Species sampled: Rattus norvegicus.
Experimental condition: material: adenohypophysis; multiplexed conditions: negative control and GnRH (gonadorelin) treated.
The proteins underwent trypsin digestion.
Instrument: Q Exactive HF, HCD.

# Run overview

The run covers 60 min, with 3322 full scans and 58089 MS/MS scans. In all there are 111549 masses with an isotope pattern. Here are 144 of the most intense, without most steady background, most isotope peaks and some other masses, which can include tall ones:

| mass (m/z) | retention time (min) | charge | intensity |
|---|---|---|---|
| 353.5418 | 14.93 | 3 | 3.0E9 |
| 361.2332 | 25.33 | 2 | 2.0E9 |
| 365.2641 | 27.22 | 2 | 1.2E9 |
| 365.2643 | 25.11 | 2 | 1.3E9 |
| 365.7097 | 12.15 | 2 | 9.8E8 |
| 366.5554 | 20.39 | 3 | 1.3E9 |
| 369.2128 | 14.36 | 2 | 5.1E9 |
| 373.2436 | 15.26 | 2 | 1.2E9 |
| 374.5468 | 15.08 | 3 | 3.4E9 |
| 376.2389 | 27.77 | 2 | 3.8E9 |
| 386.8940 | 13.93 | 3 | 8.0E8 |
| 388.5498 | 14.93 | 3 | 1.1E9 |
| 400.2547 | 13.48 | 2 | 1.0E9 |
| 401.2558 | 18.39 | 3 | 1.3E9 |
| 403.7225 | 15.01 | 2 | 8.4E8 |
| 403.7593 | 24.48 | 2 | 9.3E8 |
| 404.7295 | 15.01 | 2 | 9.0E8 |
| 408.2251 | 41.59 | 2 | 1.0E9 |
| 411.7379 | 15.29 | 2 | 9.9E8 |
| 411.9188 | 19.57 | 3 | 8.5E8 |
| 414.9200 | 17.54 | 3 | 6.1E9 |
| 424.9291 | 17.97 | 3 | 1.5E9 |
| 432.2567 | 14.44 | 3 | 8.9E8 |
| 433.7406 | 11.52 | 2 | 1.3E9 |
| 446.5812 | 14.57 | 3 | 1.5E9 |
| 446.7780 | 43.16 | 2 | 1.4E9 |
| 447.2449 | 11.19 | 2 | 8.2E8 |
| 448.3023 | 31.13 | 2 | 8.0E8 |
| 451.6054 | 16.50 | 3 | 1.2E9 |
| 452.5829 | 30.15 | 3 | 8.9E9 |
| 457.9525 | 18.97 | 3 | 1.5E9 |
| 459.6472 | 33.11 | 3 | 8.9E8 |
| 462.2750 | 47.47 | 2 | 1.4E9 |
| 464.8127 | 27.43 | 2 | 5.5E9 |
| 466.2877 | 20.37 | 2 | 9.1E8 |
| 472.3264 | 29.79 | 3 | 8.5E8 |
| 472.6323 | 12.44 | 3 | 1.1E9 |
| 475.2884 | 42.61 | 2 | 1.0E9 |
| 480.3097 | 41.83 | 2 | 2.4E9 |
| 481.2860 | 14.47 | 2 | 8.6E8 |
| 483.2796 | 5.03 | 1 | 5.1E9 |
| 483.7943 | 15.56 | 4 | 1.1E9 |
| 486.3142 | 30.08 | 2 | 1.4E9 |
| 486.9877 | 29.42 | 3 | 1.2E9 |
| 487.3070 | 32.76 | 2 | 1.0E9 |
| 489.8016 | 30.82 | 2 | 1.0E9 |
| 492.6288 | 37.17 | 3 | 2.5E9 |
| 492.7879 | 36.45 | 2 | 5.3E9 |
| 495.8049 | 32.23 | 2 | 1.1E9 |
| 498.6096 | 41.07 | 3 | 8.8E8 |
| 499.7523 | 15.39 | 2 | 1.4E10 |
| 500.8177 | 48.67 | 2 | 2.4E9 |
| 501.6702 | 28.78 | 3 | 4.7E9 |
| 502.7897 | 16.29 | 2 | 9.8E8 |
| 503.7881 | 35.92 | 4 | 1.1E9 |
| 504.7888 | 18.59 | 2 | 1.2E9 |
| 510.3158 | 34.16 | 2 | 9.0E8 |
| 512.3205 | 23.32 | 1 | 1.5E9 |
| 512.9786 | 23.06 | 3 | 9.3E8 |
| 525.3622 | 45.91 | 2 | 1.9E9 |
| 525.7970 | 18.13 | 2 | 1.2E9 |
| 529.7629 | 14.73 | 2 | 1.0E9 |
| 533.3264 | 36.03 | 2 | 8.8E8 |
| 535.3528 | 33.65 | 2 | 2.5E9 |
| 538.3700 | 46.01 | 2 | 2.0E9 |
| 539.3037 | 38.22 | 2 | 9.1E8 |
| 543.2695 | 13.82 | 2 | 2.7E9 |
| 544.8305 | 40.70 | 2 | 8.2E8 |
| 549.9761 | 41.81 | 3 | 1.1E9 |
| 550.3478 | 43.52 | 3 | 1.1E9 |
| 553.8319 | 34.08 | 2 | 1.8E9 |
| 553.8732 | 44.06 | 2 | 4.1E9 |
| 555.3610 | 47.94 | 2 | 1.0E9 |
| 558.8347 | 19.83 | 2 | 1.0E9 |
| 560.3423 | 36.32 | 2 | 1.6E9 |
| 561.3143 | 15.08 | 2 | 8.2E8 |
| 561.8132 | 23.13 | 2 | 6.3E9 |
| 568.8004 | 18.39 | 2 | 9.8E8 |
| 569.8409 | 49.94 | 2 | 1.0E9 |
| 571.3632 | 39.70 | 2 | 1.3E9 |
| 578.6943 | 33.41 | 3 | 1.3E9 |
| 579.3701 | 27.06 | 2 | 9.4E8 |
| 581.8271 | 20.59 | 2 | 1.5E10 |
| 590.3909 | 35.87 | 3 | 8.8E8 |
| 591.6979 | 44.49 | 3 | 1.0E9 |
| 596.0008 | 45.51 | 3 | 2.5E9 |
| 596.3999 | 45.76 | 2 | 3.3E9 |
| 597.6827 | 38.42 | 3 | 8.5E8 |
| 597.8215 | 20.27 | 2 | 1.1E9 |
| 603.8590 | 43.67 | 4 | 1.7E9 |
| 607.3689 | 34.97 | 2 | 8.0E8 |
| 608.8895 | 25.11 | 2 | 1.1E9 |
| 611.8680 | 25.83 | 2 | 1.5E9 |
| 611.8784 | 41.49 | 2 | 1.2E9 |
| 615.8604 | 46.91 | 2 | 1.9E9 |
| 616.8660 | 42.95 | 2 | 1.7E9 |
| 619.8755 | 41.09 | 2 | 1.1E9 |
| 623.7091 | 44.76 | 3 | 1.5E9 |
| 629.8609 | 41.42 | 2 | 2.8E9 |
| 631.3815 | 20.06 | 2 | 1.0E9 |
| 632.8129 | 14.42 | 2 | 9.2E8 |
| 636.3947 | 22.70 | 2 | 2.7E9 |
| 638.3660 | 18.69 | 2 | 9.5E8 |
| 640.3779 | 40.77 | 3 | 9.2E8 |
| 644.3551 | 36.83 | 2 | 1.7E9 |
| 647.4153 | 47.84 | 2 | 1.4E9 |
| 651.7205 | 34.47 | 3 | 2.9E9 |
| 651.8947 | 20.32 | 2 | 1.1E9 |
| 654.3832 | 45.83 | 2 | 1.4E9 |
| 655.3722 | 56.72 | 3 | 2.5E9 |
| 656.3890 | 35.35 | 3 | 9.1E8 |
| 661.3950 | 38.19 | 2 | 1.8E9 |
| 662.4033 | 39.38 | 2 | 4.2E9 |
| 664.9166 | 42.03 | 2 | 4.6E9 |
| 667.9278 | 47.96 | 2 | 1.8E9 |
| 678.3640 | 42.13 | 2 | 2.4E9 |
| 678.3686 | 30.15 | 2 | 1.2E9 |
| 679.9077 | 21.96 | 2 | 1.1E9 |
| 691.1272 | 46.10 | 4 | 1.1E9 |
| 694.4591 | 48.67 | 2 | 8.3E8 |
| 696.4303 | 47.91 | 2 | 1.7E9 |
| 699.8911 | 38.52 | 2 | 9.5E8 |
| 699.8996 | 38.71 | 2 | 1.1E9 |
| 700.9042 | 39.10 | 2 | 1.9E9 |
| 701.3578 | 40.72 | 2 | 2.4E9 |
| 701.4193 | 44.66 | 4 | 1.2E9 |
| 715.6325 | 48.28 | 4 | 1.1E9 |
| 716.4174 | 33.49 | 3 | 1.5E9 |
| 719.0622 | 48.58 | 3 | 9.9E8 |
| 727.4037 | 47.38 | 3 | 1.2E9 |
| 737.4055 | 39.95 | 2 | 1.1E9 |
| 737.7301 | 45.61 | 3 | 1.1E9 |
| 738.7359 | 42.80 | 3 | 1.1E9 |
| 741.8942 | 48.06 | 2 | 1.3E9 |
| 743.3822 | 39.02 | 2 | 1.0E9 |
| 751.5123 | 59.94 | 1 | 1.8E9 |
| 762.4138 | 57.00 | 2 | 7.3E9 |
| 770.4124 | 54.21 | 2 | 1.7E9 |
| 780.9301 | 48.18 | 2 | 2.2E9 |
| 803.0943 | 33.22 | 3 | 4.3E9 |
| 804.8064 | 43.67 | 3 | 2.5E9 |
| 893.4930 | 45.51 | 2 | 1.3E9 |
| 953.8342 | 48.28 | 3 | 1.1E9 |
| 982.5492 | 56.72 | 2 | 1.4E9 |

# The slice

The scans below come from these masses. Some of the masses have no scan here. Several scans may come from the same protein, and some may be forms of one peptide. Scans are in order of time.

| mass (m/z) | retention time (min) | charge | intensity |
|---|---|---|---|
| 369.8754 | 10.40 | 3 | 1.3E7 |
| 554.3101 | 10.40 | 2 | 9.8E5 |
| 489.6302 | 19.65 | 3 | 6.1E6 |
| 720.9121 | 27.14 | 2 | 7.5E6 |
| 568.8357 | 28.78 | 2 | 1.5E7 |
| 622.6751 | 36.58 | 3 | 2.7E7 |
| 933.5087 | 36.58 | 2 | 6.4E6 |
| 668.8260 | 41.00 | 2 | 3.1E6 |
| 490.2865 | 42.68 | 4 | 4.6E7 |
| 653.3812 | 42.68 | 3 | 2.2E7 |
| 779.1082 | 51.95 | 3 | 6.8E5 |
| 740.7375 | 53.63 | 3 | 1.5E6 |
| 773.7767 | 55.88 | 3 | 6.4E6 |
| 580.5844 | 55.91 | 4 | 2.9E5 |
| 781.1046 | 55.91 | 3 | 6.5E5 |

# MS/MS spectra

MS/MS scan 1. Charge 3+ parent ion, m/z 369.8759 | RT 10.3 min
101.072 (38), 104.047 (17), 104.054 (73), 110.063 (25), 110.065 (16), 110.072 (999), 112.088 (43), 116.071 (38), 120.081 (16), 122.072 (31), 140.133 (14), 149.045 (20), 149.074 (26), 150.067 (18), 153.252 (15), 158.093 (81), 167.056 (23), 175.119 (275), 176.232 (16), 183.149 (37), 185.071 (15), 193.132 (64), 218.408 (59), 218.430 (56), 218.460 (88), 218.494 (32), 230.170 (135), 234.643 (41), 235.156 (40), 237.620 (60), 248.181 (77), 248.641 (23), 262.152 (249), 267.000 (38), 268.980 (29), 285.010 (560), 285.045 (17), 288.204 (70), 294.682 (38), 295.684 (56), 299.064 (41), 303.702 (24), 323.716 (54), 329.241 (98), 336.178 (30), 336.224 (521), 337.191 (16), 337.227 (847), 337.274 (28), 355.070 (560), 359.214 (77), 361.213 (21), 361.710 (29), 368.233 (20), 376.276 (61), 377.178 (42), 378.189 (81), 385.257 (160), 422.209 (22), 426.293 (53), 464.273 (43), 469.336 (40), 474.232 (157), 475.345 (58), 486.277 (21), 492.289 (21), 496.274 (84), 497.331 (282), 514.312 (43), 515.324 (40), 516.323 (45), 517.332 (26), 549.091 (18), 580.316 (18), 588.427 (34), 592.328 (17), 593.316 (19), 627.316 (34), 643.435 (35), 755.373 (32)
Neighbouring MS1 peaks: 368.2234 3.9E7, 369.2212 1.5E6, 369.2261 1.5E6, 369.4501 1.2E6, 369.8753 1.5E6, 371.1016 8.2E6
Candidates, best first:
* (tmt)-VPAHPDSR (secure)
From: Probable cytosolic iron-sulfur protein assembly protein CIAO1 (Ciao1, Q5M7T1)
Identified fragments: 110.072 immonium H, 112.088 immonium R-NH3, 158.093 y1-NH3, 175.119 y1, 230.170 cleaved tag, 237.620 y4^2+, 262.152 y2, 329.241 b1, 377.178 y3, 426.293 b2, 469.336 a3, 474.232 y4, 497.331 b3

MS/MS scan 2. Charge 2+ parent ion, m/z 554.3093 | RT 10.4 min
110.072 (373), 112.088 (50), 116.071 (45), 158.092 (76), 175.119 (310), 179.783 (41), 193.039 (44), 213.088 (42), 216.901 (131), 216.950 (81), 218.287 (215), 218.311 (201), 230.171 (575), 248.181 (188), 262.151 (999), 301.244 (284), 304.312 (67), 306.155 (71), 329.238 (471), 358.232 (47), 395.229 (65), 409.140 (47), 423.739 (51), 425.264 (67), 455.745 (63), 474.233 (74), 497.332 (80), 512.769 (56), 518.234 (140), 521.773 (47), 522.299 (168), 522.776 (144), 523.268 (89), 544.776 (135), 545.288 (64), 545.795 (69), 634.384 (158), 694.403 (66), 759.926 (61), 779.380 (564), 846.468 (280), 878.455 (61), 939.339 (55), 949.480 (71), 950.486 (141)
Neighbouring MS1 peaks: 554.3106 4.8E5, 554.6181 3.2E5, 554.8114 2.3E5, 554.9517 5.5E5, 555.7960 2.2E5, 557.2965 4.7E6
Same neutral mass as scan 1, in a different charge state and at about the same time. Recurring here: scan 1's b1, b3, y1, y2 and y4.
Candidates, best first:
* (tmt)-VPAHPDSR (probable)
From: Probable cytosolic iron-sulfur protein assembly protein CIAO1 (Ciao1, Q5M7T1)
Identified fragments: 110.072 immonium H, 112.088 immonium R-NH3, 158.092 y1-NH3, 175.119 y1, 213.088 internal PD, 230.171 cleaved tag, 262.151 y2, 301.244 a1, 306.155 internal PAH, 329.238 b1, 423.739 b6^2+, 474.233 y4, 497.332 b3, 518.234 internal PAHPD, 545.795 precursor-NH3^2+, 634.384 b4, 779.380 y7, 846.468 b6

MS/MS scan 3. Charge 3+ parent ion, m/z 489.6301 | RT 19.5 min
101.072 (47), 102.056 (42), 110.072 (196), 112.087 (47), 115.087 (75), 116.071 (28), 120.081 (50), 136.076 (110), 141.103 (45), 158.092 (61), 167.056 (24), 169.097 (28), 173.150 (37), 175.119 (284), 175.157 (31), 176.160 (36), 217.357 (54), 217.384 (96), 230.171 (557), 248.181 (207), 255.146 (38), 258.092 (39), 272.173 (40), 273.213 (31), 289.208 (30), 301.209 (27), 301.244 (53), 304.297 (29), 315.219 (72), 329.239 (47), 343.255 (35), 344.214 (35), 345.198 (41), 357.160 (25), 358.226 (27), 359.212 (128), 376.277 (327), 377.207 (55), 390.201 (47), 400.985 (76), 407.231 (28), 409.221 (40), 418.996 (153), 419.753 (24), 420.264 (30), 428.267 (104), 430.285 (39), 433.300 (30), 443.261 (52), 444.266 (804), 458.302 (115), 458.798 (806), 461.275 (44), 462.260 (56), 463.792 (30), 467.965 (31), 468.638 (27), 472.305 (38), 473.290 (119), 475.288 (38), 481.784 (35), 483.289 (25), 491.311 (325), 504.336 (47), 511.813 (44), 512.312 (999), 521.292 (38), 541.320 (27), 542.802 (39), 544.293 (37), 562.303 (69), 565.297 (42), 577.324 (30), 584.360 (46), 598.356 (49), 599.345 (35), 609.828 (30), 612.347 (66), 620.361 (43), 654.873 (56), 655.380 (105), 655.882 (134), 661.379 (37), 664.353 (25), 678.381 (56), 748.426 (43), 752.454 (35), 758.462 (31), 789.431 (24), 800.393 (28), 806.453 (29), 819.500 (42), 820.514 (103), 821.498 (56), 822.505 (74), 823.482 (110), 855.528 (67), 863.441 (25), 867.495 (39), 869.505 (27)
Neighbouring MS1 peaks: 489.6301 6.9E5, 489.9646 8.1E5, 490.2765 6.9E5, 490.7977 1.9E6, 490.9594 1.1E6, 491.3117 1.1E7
Candidates, best first:
* (tmt)-VDPAPEK(tmt)PR (secure)
From: Nuclear receptor binding SET domain protein 3 (Nsd3, A0A0G2K001)
Identified fragments: 102.056 immonium E, 112.087 immonium R-NH3, 158.092 y1-NH3, 175.119 y1, 230.171 cleaved tag, 255.146 y2-NH3, 272.173 y2, 301.244 a1, 315.219 y3^2+, 329.239 b1, 419.753 y5-NH3^2+, 428.267 y5^2+, 444.266 b2, 512.312 y7^2+, 541.320 b3, 584.360 internal PEK(tmt), 598.356 b7^2+, 752.454 internal PAPEK(tmt), 855.528 y5

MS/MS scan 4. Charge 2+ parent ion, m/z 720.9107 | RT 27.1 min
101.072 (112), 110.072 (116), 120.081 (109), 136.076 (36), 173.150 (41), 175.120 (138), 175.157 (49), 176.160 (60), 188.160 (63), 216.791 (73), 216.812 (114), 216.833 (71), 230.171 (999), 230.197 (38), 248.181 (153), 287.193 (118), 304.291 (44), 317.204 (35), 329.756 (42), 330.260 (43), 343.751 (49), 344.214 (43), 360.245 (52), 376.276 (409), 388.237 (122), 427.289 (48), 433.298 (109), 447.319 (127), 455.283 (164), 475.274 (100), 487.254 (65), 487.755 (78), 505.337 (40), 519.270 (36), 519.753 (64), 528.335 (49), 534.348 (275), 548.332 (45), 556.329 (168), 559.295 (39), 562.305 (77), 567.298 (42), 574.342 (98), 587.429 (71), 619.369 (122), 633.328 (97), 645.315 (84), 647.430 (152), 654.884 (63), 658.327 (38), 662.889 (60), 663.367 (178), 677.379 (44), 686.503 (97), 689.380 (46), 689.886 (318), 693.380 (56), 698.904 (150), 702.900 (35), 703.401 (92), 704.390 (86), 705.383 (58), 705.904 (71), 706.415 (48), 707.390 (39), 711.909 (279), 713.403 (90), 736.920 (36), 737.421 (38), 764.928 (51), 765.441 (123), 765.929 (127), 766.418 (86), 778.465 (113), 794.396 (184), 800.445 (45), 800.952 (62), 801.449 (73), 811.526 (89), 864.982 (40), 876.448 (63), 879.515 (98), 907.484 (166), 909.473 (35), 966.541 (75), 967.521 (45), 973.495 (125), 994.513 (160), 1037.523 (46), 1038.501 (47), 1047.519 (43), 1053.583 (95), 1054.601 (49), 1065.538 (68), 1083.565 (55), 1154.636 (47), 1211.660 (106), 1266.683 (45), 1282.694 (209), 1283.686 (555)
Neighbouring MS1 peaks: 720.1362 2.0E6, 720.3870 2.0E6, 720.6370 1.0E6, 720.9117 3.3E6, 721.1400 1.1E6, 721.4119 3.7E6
Candidates, best first:
* (tmt)-GTSSTMLSAK(tmt) (secure)
From: Large ribosomal subunit protein mL37 (Mrpl37, Q6AXT0)
Identified fragments: 230.171 cleaved tag, 287.193 b1, 360.245 a2, 376.276 y1, 388.237 b2, 447.319 y2, 475.274 b3, 534.348 y3, 562.305 b4, 647.430 y4, 711.909 precursor-H2O^2+, 778.465 y5, 794.396 b6, 879.515 y6, 907.484 b7, 966.541 y7, 994.513 b8, 1047.519 b9-H2O, 1053.583 y8, 1065.538 b9, 1154.636 y9

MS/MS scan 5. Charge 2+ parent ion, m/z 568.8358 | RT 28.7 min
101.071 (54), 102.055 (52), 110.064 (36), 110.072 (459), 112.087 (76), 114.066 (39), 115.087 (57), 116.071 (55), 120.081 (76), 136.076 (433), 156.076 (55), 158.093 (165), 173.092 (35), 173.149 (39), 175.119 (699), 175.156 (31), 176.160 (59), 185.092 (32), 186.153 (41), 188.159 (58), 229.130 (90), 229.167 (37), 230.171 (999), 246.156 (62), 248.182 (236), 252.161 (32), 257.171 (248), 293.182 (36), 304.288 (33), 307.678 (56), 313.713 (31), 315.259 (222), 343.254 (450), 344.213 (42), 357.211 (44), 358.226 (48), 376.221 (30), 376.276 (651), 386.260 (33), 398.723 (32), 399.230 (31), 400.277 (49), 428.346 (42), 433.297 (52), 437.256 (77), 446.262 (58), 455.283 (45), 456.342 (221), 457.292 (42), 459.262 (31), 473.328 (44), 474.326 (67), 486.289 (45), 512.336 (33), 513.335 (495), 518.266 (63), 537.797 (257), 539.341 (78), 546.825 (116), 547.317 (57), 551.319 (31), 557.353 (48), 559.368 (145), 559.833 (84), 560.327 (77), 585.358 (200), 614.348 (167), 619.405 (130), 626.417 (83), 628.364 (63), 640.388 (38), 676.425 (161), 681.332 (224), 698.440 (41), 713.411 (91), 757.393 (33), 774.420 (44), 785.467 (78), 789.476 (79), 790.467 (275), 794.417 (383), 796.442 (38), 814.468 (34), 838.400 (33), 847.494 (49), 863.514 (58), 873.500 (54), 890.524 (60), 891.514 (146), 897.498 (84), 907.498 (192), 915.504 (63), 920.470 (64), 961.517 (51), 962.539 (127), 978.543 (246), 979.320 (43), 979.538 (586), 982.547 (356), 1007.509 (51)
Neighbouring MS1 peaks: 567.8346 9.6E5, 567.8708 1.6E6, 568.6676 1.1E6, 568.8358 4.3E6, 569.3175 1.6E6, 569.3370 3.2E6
Candidates, best first:
* (tmt)-LLYGNTAR (secure)
From: Large ribosomal subunit protein mL37 (Mrpl37, Q6AXT0)
Identified fragments: 112.087 immonium R-NH3, 136.076 immonium Y, 158.093 y1-NH3, 175.119 y1, 229.130 y2-NH3, 230.171 cleaved tag, 246.156 y2, 315.259 a1, 343.254 b1, 428.346 a2, 456.342 b2, 518.266 y5, 559.833 precursor-H2O^2+, 560.327 precursor-NH3^2+, 619.405 b3, 676.425 b4, 681.332 y6, 790.467 b5, 794.417 y7, 863.514 a6, 873.500 b6-H2O, 891.514 b6
Probably co-isolated: (tmt)-LNQISYEDHK(tmt) [z=3] - 376.276 y1, 513.335 y2, 585.358 b3, 628.364 y3, 698.440 b4, 785.467 b5, 920.470 y5

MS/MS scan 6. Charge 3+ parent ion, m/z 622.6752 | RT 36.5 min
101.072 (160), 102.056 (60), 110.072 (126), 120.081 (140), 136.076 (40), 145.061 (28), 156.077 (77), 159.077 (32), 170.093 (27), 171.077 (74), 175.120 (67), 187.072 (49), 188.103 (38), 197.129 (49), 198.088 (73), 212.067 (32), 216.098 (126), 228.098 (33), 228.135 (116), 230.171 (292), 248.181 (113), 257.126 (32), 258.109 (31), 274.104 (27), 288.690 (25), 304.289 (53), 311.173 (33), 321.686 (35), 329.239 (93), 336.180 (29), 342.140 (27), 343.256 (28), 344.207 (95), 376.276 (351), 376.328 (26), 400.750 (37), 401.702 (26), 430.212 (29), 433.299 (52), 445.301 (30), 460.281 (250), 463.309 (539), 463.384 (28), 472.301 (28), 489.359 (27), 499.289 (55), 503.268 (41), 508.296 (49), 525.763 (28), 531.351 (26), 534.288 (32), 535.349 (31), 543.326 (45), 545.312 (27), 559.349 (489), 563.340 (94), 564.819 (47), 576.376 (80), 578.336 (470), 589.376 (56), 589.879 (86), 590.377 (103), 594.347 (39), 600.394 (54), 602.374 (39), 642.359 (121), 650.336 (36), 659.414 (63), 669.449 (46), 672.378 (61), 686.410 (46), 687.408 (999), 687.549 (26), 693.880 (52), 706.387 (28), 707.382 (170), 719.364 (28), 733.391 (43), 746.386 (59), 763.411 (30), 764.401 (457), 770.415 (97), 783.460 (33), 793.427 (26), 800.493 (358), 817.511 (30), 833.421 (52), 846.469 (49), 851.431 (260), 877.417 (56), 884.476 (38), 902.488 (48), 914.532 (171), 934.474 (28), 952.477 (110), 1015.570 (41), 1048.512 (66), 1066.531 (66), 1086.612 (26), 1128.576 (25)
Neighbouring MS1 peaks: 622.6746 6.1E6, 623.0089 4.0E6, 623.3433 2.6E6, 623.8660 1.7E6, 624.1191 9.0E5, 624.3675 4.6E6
Candidates, best first:
* (tmt)-VMVQINTSGEDSK(tmt) (secure)
From: Pyridoxal phosphate homeostasis protein (Plpbp, A0ABK0LN13)
Identified fragments: 101.072 immonium Q, 102.056 immonium E, 145.061 internal SG, 159.077 internal GE-CO, 187.072 internal GE, 188.103 internal NT-CO, 198.088 internal NT-H2O, 216.098 internal NT, 228.135 internal VQ, 230.171 cleaved tag, 274.104 internal SGE, 329.239 b1, 376.276 y1, 445.301 y2-H2O, 460.281 b2, 463.309 y2, 531.351 a3, 559.349 b3, 578.336 y3, 659.414 a4, 687.408 b4, 707.382 y4, 746.386 y5-H2O, 764.401 y5, 783.460 b5-NH3, 800.493 b5, 833.421 y6-H2O, 851.431 y6, 914.532 b6, 934.474 y7-H2O, 952.477 y7, 1048.512 y8-H2O, 1066.531 y8

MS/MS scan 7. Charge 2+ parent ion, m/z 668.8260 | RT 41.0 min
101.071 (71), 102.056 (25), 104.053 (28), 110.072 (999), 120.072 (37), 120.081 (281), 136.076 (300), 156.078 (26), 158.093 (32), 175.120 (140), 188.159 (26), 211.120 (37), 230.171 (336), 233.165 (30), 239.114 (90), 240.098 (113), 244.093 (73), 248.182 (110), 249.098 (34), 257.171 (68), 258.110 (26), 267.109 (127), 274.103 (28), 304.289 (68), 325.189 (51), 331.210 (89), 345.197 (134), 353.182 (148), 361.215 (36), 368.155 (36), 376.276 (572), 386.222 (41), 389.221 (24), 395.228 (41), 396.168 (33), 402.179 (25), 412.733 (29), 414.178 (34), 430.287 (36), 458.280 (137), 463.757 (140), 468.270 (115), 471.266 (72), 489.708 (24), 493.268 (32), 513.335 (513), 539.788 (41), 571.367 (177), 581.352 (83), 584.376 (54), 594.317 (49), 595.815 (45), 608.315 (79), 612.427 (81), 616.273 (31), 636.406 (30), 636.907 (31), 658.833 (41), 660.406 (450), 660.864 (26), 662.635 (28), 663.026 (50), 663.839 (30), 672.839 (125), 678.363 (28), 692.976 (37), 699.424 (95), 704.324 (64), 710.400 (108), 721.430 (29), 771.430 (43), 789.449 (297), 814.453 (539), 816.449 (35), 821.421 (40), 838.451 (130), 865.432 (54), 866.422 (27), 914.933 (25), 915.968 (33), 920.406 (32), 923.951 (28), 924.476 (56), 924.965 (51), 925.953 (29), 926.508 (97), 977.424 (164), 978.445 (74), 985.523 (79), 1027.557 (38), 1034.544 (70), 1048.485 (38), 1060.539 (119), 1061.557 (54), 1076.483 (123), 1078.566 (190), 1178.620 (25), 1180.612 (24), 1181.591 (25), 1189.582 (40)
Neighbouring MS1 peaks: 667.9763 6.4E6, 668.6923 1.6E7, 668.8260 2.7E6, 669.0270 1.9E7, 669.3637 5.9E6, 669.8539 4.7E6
Candidates, best first: none found
Part of the spectrum fits: (tmt)-DILQDYTHEFHK(tmt) [z=3] - 376.276 y1, 458.280 b2, 513.335 y2, 571.367 b3, 660.406 y3, 699.424 b4, 789.449 y4, 814.453 b5, 926.508 y5, 1027.557 y6, 1078.566 b7

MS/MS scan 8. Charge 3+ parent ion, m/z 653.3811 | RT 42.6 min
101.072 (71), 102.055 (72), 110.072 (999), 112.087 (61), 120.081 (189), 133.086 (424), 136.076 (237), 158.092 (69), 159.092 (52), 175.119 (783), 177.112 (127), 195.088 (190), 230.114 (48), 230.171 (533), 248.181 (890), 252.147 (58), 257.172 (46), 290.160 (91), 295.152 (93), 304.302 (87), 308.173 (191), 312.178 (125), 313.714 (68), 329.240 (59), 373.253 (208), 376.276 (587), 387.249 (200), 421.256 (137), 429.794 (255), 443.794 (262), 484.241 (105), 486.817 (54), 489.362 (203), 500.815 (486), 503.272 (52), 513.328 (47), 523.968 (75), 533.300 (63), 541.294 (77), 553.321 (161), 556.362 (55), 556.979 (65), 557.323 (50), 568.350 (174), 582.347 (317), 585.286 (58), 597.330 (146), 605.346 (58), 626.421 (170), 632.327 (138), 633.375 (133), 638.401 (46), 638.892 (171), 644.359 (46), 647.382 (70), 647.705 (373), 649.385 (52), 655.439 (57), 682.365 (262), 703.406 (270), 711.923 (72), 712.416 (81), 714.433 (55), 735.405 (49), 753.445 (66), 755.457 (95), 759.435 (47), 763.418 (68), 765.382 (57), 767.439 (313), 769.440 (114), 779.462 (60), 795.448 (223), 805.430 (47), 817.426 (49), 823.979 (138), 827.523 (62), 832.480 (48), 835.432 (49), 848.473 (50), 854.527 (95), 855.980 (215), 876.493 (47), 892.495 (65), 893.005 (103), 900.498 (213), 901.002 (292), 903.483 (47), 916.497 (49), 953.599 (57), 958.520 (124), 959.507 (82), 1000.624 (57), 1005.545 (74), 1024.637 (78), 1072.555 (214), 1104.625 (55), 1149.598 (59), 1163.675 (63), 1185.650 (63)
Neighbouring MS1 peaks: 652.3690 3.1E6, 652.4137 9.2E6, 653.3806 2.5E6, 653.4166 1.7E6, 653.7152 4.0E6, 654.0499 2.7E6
Candidates, best first:
* HGLLPSETVAVVEHIK(tmt) (secure)
From: Pyridoxal phosphate homeostasis protein (Plpbp, A0ABK0LN13)
Identified fragments: 102.055 immonium E, 110.072 immonium H, 195.088 b2, 230.171 cleaved tag, 290.160 b3-H2O, 308.173 b3, 313.714 y3^2+, 376.276 y1, 421.256 b4, 489.362 y2, 503.272 b10^2+, 585.286 internal PSETVA, 605.346 b6, 626.421 y3, 647.382 precursor-H2O^3+, 647.705 precursor-NH3^3+, 711.923 y11-H2O^2+, 712.416 y11-NH3^2+, 735.405 b14^2+, 755.457 y4, 769.440 y12^2+, 817.426 b8-H2O, 835.432 b8, 854.527 y5, 916.497 b9-H2O, 953.599 y6, 1005.545 b10, 1024.637 y7, 1185.650 b12-H2O

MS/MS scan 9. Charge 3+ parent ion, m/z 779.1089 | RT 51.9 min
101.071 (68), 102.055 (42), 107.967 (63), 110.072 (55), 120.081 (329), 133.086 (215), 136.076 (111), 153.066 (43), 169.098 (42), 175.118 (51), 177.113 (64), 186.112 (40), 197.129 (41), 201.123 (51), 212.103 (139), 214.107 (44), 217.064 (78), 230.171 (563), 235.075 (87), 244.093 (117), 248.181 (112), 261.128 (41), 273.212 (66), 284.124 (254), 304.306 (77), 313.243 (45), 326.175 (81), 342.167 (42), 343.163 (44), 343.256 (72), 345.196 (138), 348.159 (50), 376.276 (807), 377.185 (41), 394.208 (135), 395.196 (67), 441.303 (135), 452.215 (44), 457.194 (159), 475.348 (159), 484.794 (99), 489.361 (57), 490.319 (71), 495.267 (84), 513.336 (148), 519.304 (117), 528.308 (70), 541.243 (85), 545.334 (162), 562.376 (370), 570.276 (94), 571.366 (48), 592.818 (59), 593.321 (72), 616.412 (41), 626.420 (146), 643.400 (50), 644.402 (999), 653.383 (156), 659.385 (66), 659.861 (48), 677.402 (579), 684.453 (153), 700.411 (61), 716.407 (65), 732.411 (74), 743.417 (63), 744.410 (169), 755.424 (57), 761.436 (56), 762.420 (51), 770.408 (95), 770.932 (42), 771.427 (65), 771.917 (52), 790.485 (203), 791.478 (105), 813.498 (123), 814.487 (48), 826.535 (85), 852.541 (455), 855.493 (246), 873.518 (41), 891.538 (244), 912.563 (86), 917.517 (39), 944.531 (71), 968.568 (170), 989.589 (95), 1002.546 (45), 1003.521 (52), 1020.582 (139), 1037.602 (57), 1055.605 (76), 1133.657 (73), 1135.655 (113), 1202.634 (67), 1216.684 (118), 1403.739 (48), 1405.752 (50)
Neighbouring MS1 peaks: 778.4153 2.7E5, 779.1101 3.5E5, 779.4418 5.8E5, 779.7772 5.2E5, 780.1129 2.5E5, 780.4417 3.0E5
Candidates, best first:
* (tmt)-LMAVPNLSM(ox)LETIDSVK(tmt) (secure)
From: Pyridoxal phosphate homeostasis protein (Plpbp, A0ABK0LN13)
Identified fragments: 102.055 immonium E, 230.171 cleaved tag, 343.256 b1, 348.159 internal LSM(ox), 376.276 y1, 475.348 y2, 545.334 b3, 562.376 y3, 644.402 b4, 659.385 y4-H2O, 677.402 y4, 732.411 y11-NH3^2+, 790.485 y5, 855.493 b6, 873.518 y6-H2O, 891.538 y6, 968.568 b7, 1020.582 y7, 1037.602 b8-H2O, 1055.605 b8, 1133.657 y8, 1202.634 b9

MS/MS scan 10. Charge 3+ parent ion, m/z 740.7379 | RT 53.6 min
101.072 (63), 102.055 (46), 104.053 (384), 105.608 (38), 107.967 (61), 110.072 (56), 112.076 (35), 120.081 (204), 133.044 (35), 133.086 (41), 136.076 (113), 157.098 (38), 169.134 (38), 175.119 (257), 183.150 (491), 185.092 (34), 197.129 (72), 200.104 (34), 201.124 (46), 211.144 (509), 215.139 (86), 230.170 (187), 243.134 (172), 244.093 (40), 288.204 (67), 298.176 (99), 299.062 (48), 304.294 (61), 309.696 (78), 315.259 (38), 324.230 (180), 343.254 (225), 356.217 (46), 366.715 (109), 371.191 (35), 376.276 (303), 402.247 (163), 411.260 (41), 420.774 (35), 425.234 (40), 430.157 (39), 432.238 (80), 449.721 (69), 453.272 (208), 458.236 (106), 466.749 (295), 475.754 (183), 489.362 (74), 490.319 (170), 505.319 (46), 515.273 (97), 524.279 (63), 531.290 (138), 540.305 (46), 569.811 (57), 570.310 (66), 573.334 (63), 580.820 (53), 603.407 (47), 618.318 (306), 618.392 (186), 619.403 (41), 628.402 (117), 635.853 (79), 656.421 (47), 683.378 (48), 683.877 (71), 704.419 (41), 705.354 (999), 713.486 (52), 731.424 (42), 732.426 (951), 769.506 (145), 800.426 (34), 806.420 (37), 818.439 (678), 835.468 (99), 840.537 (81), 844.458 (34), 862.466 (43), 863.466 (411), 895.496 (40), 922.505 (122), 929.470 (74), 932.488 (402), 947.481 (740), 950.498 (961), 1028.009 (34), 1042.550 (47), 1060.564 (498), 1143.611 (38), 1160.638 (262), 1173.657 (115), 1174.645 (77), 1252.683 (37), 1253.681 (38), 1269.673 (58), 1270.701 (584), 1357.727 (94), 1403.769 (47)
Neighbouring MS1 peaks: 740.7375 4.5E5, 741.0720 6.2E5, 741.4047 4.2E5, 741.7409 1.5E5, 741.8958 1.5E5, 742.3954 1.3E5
Candidates, best first:
* (tmt)-IFQNMSPLLELSSENLR (secure)
From: Importin N-terminal domain-containing protein (ENSRNOG00000062438, A0A8I6APG6)
Identified fragments: 101.072 immonium Q, 102.055 immonium E, 104.053 immonium M, 120.081 immonium F, 157.098 internal SP-CO, 175.119 y1, 183.150 internal PL-CO, 185.092 internal SP, 201.124 internal LS, 211.144 internal PL, 215.139 internal LE-CO, 230.170 cleaved tag, 243.134 internal LE, 244.093 internal EN, 288.204 y2, 298.176 internal SPL, 315.259 a1, 324.230 internal PLL, 343.254 b1, 356.217 internal LLE, 402.247 y3, 411.260 internal SPLL, 453.272 internal PLLE, 490.319 b2, 531.290 y4, 618.318 y5, 635.853 y11^2+, 705.354 y6, 732.426 b4, 800.426 y7-H2O, 818.439 y7, 835.468 a5, 863.466 b5, 922.505 a6, 929.470 y8-H2O, 932.488 b6-H2O, 947.481 y8, 950.498 b6, 1042.550 y9-H2O, 1060.564 y9, 1143.611 b8-NH3, 1160.638 b8, 1173.657 y10, 1252.683 y11-H2O, 1253.681 y11-NH3, 1270.701 y11, 1357.727 y12

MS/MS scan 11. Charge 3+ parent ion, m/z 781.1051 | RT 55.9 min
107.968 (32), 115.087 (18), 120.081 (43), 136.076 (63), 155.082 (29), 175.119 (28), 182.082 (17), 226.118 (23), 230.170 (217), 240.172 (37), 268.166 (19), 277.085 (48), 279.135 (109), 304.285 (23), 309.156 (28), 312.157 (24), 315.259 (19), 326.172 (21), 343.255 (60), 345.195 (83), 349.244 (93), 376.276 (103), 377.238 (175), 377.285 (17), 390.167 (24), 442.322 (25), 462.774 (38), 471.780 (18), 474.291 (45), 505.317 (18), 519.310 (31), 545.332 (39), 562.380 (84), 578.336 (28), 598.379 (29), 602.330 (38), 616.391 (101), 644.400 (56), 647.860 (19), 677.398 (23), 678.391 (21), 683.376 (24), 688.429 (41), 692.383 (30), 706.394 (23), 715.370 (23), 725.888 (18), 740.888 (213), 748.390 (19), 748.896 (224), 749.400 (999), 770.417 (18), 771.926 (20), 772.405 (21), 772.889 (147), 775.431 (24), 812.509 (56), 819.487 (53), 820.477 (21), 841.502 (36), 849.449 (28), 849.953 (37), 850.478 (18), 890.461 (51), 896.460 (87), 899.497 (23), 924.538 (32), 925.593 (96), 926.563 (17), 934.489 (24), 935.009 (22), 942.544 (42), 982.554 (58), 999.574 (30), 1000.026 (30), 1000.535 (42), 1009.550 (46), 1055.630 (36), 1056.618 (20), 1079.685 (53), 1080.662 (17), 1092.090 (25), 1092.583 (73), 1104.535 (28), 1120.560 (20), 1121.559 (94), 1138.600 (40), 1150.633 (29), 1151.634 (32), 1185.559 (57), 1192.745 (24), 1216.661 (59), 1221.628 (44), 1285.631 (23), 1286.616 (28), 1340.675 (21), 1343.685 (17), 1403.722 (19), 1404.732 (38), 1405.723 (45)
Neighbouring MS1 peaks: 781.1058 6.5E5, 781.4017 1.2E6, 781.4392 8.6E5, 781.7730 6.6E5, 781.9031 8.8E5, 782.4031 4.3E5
Candidates, best first:
* (tmt)-LMAVPNLSMLETIDSVK(tmt) with a sodium ion in place of a proton (+21.982 Da) (unlocalised) (uncertain)
From: Pyridoxal phosphate homeostasis protein (Plpbp, A0ABK0LN13), if the peptide is right
Identified fragments: 230.170 cleaved tag, 315.259 a1, 343.255 b1, 376.276 y1, 474.291 b2, 545.332 b3, 562.380 y3, 578.336 y8^2+, 644.400 b4, 677.398 y4, 775.431 precursor-NH3^3+, 849.449 y13^2+, 849.953 y13^2+ isotope, 890.461 y14-NH3^2+, 934.489 y15^2+, 1000.026 y16^2+, 1000.535 y16^2+ isotope, 1055.630 b8, 1138.600 y8-NH3

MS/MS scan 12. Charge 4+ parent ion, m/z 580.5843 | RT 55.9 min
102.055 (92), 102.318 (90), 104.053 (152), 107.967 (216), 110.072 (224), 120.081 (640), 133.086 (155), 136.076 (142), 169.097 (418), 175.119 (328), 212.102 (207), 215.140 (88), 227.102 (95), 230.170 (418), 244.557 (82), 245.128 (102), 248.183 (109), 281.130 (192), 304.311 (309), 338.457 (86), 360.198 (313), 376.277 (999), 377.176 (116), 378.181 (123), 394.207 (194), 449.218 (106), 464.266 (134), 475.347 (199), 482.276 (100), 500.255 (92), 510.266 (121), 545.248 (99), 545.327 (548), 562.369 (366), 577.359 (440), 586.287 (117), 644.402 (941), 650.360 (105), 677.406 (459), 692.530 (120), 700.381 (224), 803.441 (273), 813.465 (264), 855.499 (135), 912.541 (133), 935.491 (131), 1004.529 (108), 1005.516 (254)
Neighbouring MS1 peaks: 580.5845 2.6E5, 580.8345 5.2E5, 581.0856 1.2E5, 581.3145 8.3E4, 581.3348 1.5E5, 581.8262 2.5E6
Compared with scan 9, the neutral mass is about 16.00 Da lighter. The peaks in common include scan 9's b3, b4, b6, y1, y2 and y4.
Candidates, best first:
* (tmt)-LMAVPNLSMLETIDSVK(tmt) (probable)
From: Pyridoxal phosphate homeostasis protein (Plpbp, A0ABK0LN13)
Identified fragments: 102.055 immonium E, 104.053 immonium M, 230.170 cleaved tag, 376.277 y1, 475.347 y2, 545.327 b3, 644.402 b4, 677.406 y4, 855.499 b6

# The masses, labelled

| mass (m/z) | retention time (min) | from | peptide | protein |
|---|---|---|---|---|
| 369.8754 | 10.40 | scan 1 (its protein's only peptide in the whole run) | (tmt)-VPAHPDSR | Ciao1 (rests on one peptide) |
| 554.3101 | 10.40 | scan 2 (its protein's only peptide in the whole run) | (tmt)-VPAHPDSR | Ciao1 (rests on one peptide) |
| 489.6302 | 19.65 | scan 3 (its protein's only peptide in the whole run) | (tmt)-VDPAPEK(tmt)PR | Nsd3 (rests on one peptide) |
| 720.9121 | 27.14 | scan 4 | (tmt)-GTSSTMLSAK(tmt) | Mrpl37 |
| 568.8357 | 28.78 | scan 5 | (tmt)-LLYGNTAR | Mrpl37 |
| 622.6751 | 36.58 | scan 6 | (tmt)-VMVQINTSGEDSK(tmt) | Plpbp |
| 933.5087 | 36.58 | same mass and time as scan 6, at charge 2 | (tmt)-VMVQINTSGEDSK(tmt) | Plpbp |
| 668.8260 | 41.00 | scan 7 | unassigned | - |
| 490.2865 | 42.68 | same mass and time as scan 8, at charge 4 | HGLLPSETVAVVEHIK(tmt) | Plpbp |
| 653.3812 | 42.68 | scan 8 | HGLLPSETVAVVEHIK(tmt) | Plpbp |
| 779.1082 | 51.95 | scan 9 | (tmt)-LMAVPNLSM(ox)LETIDSVK(tmt) | Plpbp |
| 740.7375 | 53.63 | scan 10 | (tmt)-IFQNMSPLLELSSENLR | Importin N-terminal domain-containing protein (A0A8I6APG6) |
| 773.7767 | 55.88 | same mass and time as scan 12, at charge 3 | (tmt)-LMAVPNLSMLETIDSVK(tmt) | Plpbp |
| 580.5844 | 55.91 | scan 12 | (tmt)-LMAVPNLSMLETIDSVK(tmt) | Plpbp |
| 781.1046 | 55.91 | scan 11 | (tmt)-LMAVPNLSMLETIDSVK(tmt) and a sodium ion in place of a proton (+21.982 Da), position not fixed by the fragments (only a guess) | Plpbp, if the peptide is right |

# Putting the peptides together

- Scans 4 and 5: 2 peptides of Large ribosomal subunit protein mL37 (Mrpl37, Q6AXT0). These scans cover residues 224-233 and 327-334 of its 423 residues.
- Scans 6, 8, 9 and 12: 3 peptides of Pyridoxal phosphate homeostasis protein (Plpbp, A0ABK0LN13). These scans cover residues 105-121 and 141-169 of its 297 residues. Scan 11 may belong here too.